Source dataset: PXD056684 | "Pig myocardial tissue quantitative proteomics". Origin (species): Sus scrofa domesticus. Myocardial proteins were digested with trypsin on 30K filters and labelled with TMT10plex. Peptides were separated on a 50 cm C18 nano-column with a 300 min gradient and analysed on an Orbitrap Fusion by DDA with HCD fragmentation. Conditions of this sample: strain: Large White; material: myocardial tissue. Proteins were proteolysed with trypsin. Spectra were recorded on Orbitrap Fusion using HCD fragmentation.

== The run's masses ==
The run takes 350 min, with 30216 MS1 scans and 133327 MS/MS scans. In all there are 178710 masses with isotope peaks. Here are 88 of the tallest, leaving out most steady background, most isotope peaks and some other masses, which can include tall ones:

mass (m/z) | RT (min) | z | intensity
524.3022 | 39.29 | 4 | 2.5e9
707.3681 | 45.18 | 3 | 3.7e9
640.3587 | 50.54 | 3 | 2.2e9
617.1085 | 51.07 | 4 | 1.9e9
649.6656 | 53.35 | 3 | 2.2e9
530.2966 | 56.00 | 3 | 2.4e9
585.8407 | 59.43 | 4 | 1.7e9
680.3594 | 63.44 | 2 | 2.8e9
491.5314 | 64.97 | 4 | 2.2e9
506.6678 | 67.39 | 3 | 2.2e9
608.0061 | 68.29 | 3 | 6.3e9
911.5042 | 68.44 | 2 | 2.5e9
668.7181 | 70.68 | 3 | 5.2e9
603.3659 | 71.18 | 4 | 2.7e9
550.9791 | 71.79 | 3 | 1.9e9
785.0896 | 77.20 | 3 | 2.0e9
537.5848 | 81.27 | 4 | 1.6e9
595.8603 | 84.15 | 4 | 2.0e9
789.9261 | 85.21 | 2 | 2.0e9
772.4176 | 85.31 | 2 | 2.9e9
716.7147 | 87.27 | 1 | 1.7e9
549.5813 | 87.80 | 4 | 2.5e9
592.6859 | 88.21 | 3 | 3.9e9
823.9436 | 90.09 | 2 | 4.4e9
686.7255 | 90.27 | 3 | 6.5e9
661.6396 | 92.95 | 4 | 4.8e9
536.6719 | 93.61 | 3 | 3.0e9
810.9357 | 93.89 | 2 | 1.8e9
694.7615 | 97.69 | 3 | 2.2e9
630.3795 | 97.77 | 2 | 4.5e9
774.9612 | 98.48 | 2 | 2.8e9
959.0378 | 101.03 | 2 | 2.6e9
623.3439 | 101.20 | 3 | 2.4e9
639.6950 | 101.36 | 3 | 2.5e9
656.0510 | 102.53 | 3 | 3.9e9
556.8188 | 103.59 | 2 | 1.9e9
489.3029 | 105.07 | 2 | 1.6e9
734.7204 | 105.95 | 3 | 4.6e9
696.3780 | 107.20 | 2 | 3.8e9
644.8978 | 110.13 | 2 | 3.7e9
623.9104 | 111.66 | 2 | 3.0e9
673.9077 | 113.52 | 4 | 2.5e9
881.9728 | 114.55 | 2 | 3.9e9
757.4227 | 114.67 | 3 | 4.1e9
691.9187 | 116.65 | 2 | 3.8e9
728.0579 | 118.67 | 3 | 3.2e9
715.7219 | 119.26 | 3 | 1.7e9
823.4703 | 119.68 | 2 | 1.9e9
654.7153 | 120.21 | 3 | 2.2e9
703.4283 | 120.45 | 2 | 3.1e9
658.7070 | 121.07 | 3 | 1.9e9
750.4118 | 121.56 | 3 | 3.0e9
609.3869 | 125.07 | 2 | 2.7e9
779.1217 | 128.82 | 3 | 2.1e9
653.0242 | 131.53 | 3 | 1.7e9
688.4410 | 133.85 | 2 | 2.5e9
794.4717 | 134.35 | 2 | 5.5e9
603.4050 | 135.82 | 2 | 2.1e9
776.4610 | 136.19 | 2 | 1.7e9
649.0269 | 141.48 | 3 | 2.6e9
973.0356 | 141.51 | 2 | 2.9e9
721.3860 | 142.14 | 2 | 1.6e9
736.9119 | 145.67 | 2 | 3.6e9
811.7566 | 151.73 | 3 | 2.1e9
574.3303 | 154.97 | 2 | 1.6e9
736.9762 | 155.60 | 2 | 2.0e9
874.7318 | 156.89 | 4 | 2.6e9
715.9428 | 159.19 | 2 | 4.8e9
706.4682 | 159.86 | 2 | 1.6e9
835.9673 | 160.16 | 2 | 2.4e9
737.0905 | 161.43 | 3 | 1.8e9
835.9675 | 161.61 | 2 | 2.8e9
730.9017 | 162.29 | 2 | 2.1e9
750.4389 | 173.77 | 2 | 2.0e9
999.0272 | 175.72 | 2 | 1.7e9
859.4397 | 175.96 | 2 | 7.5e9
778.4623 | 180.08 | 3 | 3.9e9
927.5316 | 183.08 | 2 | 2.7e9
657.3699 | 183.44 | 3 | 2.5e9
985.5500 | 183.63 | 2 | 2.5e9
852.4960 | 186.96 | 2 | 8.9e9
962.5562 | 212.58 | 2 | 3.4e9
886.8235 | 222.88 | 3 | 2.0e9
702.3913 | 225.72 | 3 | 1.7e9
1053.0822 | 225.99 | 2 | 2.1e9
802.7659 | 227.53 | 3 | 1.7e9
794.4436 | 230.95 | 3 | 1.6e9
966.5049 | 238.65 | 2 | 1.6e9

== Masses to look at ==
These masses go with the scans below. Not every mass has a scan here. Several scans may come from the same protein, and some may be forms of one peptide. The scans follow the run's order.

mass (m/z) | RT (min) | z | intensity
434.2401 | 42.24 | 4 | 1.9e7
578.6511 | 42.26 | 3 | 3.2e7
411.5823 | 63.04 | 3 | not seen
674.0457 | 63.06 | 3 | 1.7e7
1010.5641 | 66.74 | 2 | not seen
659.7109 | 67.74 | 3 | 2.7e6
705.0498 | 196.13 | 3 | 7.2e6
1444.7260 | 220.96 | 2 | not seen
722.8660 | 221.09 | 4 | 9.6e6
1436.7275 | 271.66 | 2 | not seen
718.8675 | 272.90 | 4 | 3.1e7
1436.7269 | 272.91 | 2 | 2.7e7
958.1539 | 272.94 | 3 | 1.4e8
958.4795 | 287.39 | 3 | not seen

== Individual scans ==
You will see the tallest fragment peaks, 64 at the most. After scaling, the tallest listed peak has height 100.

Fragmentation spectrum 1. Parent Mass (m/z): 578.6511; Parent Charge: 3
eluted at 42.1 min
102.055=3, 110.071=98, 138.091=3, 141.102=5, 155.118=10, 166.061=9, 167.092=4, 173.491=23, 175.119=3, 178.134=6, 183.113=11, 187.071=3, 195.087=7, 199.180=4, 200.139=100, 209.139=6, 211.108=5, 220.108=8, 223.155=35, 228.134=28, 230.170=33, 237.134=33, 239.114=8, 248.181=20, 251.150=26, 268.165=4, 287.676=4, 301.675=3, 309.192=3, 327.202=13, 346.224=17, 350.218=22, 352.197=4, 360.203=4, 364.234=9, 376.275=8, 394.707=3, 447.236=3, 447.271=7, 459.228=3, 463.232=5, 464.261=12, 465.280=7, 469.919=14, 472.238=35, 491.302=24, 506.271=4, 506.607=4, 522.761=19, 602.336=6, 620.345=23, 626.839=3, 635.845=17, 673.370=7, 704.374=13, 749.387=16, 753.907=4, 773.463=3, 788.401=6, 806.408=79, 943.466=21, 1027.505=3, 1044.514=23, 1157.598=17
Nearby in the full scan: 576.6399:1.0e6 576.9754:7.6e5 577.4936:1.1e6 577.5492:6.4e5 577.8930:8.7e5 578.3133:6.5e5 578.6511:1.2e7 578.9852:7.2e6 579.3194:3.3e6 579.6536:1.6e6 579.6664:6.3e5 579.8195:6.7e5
Candidates, best first: {"NLVHIITHGEEK(tmt)D": "very strong"}
Source protein: MYL2 (MYL2, Q8MHY0)
Labelled peaks:
- 102.055: imm(E)
- 110.071: imm(H)
- 167.092: int(HG-CO)
- 187.071: int(GE)
- 195.087: int(HG)
- 200.139: a2
- 209.139: int(VH-CO)
- 211.108: b2-NH3
- 223.155: int(HI-CO)
- 228.134: b2
- 230.170: whole tag
- 237.134: int(VH)
- 239.114: int(TH)
- 251.150: int(HI)
- 309.192: b3-H2O
- 327.202: b3
- 350.218: int(LVH)
- 352.197: int(ITH)
- 364.234: int(HII)
- 394.707: y5-H2O++
- 447.236: b4-NH3
- 463.232: y6-H2O++
- 464.261: b4
- 465.280: int(HIIT)
- 469.919: y10+++
- 472.238: y6++
- 491.302: y2
- 522.761: y7++
- 602.336: y3-H2O
- 620.345: y3
- 626.839: y9-H2O++
- 635.845: y9++
- 673.370: int(GEEK(tmt))
- 704.374: y10++
- 749.387: y4
- 753.907: y11++
- 773.463: b7-H2O
- 788.401: y5-H2O
- 806.408: y5
- 943.466: y6
- 1044.514: y7
- 1157.598: y8

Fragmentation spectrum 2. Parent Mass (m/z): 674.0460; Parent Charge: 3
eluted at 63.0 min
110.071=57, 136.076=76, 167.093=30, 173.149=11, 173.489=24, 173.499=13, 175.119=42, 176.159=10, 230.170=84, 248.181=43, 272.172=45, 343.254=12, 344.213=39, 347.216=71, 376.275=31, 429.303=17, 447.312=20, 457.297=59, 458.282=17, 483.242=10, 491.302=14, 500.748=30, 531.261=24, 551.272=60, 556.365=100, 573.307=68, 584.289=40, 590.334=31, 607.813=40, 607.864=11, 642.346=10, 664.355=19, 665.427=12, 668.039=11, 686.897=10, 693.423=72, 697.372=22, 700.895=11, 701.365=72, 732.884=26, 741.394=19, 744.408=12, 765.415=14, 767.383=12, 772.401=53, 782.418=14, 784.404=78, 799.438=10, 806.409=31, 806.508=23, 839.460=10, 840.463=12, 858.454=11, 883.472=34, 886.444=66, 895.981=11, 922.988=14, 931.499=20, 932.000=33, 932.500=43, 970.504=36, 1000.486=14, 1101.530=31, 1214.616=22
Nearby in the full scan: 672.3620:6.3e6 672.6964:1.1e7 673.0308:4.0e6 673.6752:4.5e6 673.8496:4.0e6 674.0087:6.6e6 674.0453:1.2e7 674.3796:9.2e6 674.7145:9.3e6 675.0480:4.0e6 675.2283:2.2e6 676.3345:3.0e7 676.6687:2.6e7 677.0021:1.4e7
Candidates, best first: {"(tmt)-NLVHIITH(cam)GEEK(tmt)D": "moderate"}
Source protein: MYL2 (MYL2, Q8MHY0), if the peptide is right
Labelled peaks:
- 110.071: imm(H)
- 230.170: whole tag
- 344.213: b1
- 347.216: b4++
- 429.303: a2
- 457.297: b2
- 491.302: y2
- 500.748: y6++
- 551.272: y7++
- 556.365: b3
- 607.813: y8++
- 607.864: b8++
- 664.355: y9++
- 665.427: a4
- 668.039: precursor-H2O+++
- 693.423: b4
- 700.895: b10++
- 732.884: y10++
- 765.415: b11++
- 782.418: y11++
- 806.409: y5
- 806.508: b5
- 1000.486: y6
- 1101.530: y7
- 1214.616: y8

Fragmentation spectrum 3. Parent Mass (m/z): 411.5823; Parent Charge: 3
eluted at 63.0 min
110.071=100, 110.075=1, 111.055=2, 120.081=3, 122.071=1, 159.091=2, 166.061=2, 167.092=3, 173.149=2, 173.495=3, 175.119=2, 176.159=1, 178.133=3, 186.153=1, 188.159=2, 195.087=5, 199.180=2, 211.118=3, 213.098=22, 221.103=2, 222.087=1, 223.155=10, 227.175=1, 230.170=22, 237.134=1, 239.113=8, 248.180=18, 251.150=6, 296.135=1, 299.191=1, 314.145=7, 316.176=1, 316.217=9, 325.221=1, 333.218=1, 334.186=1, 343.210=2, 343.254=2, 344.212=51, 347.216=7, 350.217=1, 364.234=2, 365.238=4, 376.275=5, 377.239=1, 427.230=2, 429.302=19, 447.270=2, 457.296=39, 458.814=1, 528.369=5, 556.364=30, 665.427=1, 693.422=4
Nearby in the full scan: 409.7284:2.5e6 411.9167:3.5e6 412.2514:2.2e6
Candidates, best first: {"(tmt)-NLVHIITHG": "very strong"}
Source protein: MYL2 (MYL2, Q8MHY0)
Labelled peaks:
- 110.071: imm(H)
- 195.087: y2-H2O
- 199.180: int(II-CO)
- 211.118: int(TH-CO)
- 213.098: y2
- 221.103: int(TH-H2O)
- 223.155: int(HI-CO)
- 227.175: int(II)
- 230.170: whole tag
- 237.134: int(VH)
- 239.113: int(TH)
- 251.150: int(HI)
- 296.135: y3-H2O
- 314.145: y3
- 316.217: a1
- 344.212: b1
- 347.216: b4++
- 350.217: int(LVH)
- 364.234: int(HII)
- 427.230: y4
- 429.302: a2
- 457.296: b2
- 528.369: a3
- 556.364: b3
- 665.427: a4
- 693.422: b4

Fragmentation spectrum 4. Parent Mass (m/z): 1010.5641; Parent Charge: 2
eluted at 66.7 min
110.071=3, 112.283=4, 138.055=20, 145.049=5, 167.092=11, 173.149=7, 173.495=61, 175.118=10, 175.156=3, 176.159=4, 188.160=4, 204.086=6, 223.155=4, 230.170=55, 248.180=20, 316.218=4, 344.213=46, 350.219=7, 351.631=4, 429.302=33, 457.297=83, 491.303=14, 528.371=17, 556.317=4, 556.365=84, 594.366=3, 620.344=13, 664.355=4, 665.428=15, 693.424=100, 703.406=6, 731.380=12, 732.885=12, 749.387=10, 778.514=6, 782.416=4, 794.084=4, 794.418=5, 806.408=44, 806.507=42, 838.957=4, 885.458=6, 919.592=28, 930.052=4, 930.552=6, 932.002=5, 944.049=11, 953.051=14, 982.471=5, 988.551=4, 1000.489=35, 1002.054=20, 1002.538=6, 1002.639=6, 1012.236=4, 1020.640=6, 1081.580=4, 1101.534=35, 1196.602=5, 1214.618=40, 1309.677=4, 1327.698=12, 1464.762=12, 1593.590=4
Against scan 1, this peptide measures about 286.18 Da heavier. The peaks in common include scan 1's y2, y3, y4 and y5.
Candidates, best first: {"(tmt)-NLVHIITH(cam)GEEK(tmt)D": "moderate"}
Source protein: MYL2 (MYL2, Q8MHY0), if the peptide is right
Labelled peaks:
- 110.071: imm(H)
- 230.170: whole tag
- 316.218: a1
- 344.213: b1
- 350.219: int(LVH)
- 429.302: a2
- 457.297: b2
- 491.303: y2
- 528.371: a3
- 556.365: b3
- 620.344: y3
- 664.355: y9++
- 665.428: a4
- 693.424: b4
- 731.380: y4-H2O
- 732.885: y10++
- 749.387: y4
- 778.514: a5
- 782.416: y11++
- 806.408: y5
- 806.507: b5
- 838.957: y12++
- 919.592: b6
- 944.049: b12++
- 982.471: y6-H2O
- 1000.489: y6
- 1002.054: precursor-NH3++
- 1020.640: b7
- 1101.534: y7
- 1196.602: y8-H2O
- 1214.618: y8
- 1327.698: y9
- 1464.762: y10

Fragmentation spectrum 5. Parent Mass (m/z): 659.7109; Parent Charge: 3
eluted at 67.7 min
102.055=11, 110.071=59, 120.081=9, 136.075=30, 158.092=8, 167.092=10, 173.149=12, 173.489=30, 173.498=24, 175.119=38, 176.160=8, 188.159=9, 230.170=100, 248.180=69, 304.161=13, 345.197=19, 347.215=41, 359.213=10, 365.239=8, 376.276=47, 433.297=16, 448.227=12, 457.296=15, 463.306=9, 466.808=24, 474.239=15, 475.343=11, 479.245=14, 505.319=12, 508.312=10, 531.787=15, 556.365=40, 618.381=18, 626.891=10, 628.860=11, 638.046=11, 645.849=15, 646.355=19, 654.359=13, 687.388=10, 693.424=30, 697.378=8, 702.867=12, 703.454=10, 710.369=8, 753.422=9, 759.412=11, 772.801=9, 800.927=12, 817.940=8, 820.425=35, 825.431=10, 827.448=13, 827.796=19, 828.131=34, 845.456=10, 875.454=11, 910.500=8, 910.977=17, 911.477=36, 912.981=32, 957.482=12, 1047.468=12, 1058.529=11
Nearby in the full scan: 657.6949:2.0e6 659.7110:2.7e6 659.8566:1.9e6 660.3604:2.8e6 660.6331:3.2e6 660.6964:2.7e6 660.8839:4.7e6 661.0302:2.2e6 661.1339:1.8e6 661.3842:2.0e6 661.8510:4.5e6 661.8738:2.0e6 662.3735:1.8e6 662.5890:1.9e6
Candidates, best first: unknown

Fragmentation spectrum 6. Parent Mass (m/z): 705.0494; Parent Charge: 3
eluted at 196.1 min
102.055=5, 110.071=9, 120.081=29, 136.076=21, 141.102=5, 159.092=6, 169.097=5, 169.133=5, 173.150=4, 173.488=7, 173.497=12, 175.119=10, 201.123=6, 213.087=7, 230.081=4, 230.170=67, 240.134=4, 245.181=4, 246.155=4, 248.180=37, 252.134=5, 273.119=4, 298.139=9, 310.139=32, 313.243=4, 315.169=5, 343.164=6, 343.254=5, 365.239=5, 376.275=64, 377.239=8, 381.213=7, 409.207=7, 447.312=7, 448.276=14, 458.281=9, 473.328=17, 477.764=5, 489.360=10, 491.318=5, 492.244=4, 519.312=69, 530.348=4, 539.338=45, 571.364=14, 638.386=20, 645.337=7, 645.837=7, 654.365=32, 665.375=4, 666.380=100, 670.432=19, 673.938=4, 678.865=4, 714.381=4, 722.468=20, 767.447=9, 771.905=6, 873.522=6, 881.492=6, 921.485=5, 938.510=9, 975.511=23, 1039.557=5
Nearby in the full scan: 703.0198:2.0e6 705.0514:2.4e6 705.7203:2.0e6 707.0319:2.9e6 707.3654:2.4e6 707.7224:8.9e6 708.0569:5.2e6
Candidates, best first: {"(tmt)-FAAFPPDVTGNLDYK(tmt)": "very strong"}
Source protein: MYL2 (MYL2, Q8MHY0)
Labelled peaks:
- 120.081: imm(F)
- 136.076: imm(Y)
- 201.123: int(VT)
- 213.087: int(PD)
- 230.170: whole tag
- 273.119: int(TGN)
- 310.139: int(PPD)
- 376.275: y1
- 377.239: b1
- 409.207: int(PPDV)
- 448.276: b2
- 491.318: a3
- 519.312: b3
- 539.338: y2
- 638.386: a4
- 654.365: y3
- 666.380: b4
- 767.447: y4
- 881.492: y5
- 921.485: y6-NH3
- 938.510: y6
- 975.511: b7
- 1039.557: y7

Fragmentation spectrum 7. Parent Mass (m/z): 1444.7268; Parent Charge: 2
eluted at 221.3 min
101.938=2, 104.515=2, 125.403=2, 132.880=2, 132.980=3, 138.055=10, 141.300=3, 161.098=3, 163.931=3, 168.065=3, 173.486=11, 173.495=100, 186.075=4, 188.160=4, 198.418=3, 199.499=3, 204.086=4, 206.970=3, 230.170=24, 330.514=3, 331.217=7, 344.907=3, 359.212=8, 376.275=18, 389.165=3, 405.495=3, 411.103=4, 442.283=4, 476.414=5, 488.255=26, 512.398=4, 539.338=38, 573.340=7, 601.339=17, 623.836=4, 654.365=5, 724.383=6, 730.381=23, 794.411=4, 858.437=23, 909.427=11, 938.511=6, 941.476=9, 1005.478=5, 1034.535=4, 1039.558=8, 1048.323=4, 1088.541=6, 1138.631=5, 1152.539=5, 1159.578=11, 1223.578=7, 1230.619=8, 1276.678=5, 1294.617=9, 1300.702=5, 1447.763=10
Compared with scan 6, the neutral mass is about 775.31 Da heavier. The peaks in common include scan 6's y1, y2, y3, y6 and y7. Shifted by that mass: that scan's b1 to 1152.539 (b7 here), b2 to 1223.578 (b8 here), b3 to 1294.617 (b9 here).
Candidates, best first: {"(tmt)-EEIEQM(ox)FAAFPPDVTGNLDYK(tmt)": "very strong"}
Source protein: MYL2 (MYL2, Q8MHY0)
Labelled peaks:
- 230.170: whole tag
- 331.217: a1
- 359.212: b1
- 376.275: y1
- 488.255: b2
- 539.338: y2
- 573.340: a3
- 601.339: b3
- 654.365: y3
- 724.383: y11++
- 730.381: b4
- 858.437: b5
- 938.511: y6
- 941.476: b6-CH4SO
- 1005.478: b6
- 1039.558: y7
- 1088.541: b7-CH4SO
- 1138.631: y8
- 1152.539: b7
- 1159.578: b8-CH4SO
- 1223.578: b8
- 1230.619: b9-CH4SO
- 1294.617: b9
- 1447.763: y11

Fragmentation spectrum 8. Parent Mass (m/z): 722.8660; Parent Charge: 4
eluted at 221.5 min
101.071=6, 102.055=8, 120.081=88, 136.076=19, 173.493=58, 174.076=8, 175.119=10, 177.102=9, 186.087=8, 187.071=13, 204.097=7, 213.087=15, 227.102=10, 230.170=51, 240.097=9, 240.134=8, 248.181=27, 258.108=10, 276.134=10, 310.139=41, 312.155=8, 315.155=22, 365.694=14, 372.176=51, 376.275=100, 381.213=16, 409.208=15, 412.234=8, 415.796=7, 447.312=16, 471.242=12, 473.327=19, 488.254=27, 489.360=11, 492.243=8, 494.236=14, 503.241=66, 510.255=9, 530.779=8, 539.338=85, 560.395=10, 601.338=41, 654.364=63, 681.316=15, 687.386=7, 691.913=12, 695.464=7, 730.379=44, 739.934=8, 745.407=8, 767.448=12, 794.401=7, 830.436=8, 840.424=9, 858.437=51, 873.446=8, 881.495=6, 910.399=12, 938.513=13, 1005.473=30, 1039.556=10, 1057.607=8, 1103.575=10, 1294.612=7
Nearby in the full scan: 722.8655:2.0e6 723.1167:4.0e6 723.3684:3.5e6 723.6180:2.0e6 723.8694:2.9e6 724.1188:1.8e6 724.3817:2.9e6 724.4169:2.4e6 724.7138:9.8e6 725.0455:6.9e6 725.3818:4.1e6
The same neutral mass as scan 7, in a different charge state and at about the same time. Recurring here: that scan's b5, b6, b9, y1, y2, y3, y6 and y7.
Candidates, best first: {"(tmt)-EEIEQM(ox)FAAFPPDVTGNLDYK(tmt)": "very strong"}
Source protein: MYL2 (MYL2, Q8MHY0)
Labelled peaks:
- 101.071: imm(Q)
- 102.055: imm(E)
- 120.081: imm(F)
- 136.076: imm(Y)
- 213.087: int(PD)
- 230.170: whole tag
- 240.097: int(EQ-H2O)
- 258.108: int(EQ)
- 310.139: int(PPD)
- 312.155: int(PDV)
- 372.176: int(EIE)
- 376.275: y1
- 409.208: int(PPDV)
- 488.254: b2
- 510.255: int(PPDVT)
- 539.338: y2
- 601.338: b3
- 654.364: y3
- 730.379: b4
- 767.448: y4
- 840.424: b5-H2O
- 858.437: b5
- 881.495: y5
- 938.513: y6
- 1005.473: b6
- 1039.556: y7
- 1294.612: b9

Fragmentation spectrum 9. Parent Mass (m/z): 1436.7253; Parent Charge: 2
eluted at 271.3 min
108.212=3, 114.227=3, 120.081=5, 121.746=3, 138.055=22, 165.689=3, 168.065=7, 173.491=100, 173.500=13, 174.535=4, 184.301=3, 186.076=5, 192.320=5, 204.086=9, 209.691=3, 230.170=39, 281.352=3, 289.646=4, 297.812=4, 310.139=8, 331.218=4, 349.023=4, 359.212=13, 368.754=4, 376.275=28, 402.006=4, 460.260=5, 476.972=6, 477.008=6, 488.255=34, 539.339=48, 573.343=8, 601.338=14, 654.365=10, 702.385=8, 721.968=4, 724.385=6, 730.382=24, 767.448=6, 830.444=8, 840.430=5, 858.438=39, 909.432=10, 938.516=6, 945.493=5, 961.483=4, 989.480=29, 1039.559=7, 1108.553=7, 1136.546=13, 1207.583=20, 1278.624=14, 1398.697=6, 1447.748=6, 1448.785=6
Compared with scan 8, the neutral mass is about 16.00 Da lighter. The peaks in common include scan 8's b4, b5, y1, y2, y3, y4, y6 and y7. Shifted by that mass: that scan's b6 to 989.480, b9 to 1278.624.
Candidates, best first: {"(tmt)-EEIEQMFAAFPPDVTGNLDYK(tmt)": "very strong"}
Source protein: MYL2 (MYL2, Q8MHY0)
Labelled peaks:
- 120.081: imm(F)
- 230.170: whole tag
- 310.139: int(PPD)
- 331.218: a1
- 359.212: b1
- 376.275: y1
- 460.260: a2
- 488.255: b2
- 539.339: y2
- 573.343: a3
- 601.338: b3
- 654.365: y3
- 702.385: a4
- 724.385: y11++
- 730.382: b4
- 767.448: y4
- 830.444: a5
- 840.430: b5-H2O
- 858.438: b5
- 938.516: y6
- 961.483: a6
- 989.480: b6
- 1039.559: y7
- 1108.553: a7
- 1136.546: b7
- 1207.583: b8
- 1278.624: b9
- 1447.748: y11

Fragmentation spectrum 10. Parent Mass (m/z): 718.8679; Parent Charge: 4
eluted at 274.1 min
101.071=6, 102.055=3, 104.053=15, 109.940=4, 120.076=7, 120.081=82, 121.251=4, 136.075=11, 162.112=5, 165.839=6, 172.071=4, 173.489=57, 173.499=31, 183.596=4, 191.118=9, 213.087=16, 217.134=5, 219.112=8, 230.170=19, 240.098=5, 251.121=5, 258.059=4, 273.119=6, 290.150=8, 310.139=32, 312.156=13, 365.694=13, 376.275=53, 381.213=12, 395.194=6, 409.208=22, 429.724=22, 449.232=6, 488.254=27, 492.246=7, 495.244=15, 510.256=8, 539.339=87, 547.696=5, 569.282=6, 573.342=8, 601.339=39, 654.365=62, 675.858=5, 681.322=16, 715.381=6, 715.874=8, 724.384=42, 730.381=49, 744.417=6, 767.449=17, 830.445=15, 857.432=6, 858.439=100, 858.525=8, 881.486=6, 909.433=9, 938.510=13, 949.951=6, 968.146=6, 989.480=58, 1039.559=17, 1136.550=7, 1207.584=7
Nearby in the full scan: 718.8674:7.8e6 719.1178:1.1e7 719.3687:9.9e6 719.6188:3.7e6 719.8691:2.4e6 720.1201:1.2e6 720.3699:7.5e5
Same neutral mass as scan 9, at another charge, but 3 min later. Shared peaks include that scan's b8, y1, y2, y3, y4, y6, y7 and y11++.
Candidates, best first: {"(tmt)-EEIEQMFAAFPPDVTGNLDYK(tmt)": "very strong"}
Source protein: MYL2 (MYL2, Q8MHY0)
Labelled peaks:
- 101.071: imm(Q)
- 102.055: imm(E)
- 104.053: imm(M)
- 120.081: imm(F)
- 136.075: imm(Y)
- 172.071: int(GN)
- 191.118: int(FA-CO)
- 213.087: int(PD)
- 219.112: int(FA)
- 230.170: whole tag
- 273.119: int(TGN)
- 290.150: int(FAA)
- 310.139: int(PPD)
- 312.156: int(PDV)
- 376.275: y1
- 409.208: int(PPDV)
- 488.254: b2
- 510.256: int(PPDVT)
- 539.339: y2
- 573.342: a3
- 601.339: b3
- 654.365: y3
- 675.858: y10++
- 715.381: y11-H2O++
- 715.874: y11-NH3++
- 724.384: y11++
- 730.381: b4
- 767.449: y4
- 830.445: a5
- 858.439: b5
- 881.486: y5
- 938.510: y6
- 989.480: b6
- 1039.559: y7
- 1136.550: b7
- 1207.584: b8

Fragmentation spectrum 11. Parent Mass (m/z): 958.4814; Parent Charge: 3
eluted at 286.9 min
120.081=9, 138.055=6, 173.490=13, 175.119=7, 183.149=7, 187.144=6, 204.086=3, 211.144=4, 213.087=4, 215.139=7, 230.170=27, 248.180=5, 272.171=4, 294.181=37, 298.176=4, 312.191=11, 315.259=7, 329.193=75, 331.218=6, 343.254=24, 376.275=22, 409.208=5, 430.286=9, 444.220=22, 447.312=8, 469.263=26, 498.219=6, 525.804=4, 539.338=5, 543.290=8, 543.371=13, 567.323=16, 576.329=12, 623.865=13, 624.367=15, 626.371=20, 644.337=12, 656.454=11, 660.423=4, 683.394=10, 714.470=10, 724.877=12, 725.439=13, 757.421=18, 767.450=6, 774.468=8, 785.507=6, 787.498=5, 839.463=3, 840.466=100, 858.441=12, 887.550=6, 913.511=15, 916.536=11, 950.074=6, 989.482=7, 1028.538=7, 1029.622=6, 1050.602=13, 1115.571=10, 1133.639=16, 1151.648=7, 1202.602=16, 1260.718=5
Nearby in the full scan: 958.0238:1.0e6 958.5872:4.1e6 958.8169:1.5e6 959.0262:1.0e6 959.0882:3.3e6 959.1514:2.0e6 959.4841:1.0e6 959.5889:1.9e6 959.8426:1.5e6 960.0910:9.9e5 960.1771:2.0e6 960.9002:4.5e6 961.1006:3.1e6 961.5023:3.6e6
Compared with scan 10, the neutral mass is about 0.98 Da heavier. Recurring here: scan 10's b5, b6, y1, y2 and y4. Shifted by that mass, divided by the ion's charge: scan 10's y11++ to 724.877.
Candidates, best first: {"(tmt)-EEIEQMFAAFPPDVTGN(deam)LDYK(tmt)": "weak"}
Source protein: MYL2 (MYL2, Q8MHY0), if the peptide is right
Labelled peaks:
- 120.081: imm(F)
- 230.170: whole tag
- 331.218: a1
- 376.275: y1
- 539.338: y2
- 724.877: y11++
- 767.450: y4
- 858.441: b5
- 989.482: b6

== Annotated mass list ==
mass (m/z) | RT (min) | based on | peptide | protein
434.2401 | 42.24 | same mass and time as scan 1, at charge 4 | NLVHIITHGEEK(tmt)D | MYL2
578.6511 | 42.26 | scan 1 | NLVHIITHGEEK(tmt)D | MYL2
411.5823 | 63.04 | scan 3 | (tmt)-NLVHIITHG | MYL2
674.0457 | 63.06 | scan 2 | (tmt)-NLVHIITH(cam)GEEK(tmt)D (uncertain) | MYL2, if the peptide is right
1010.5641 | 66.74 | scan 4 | (tmt)-NLVHIITH(cam)GEEK(tmt)D (uncertain) | MYL2, if the peptide is right
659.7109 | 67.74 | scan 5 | unknown | -
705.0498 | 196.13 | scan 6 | (tmt)-FAAFPPDVTGNLDYK(tmt) | MYL2
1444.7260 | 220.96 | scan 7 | (tmt)-EEIEQM(ox)FAAFPPDVTGNLDYK(tmt) | MYL2
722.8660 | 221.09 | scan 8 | (tmt)-EEIEQM(ox)FAAFPPDVTGNLDYK(tmt) | MYL2
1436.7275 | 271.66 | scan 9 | (tmt)-EEIEQMFAAFPPDVTGNLDYK(tmt) | MYL2
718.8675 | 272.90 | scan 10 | (tmt)-EEIEQMFAAFPPDVTGNLDYK(tmt) | MYL2
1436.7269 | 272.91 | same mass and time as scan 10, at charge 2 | (tmt)-EEIEQMFAAFPPDVTGNLDYK(tmt) | MYL2
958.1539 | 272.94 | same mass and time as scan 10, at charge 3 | (tmt)-EEIEQMFAAFPPDVTGNLDYK(tmt) | MYL2
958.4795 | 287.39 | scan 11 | (tmt)-EEIEQMFAAFPPDVTGN(deam)LDYK(tmt) (uncertain) | MYL2, if the peptide is right

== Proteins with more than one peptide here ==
- Scans 1, 3, 6, 7, 8, 9 and 10: 4 peptides of MYL2 (MYL2, Q8MHY0). These scans cover residues 133-166 of its 166 residues. Scans 2, 4 and 11 may belong here too.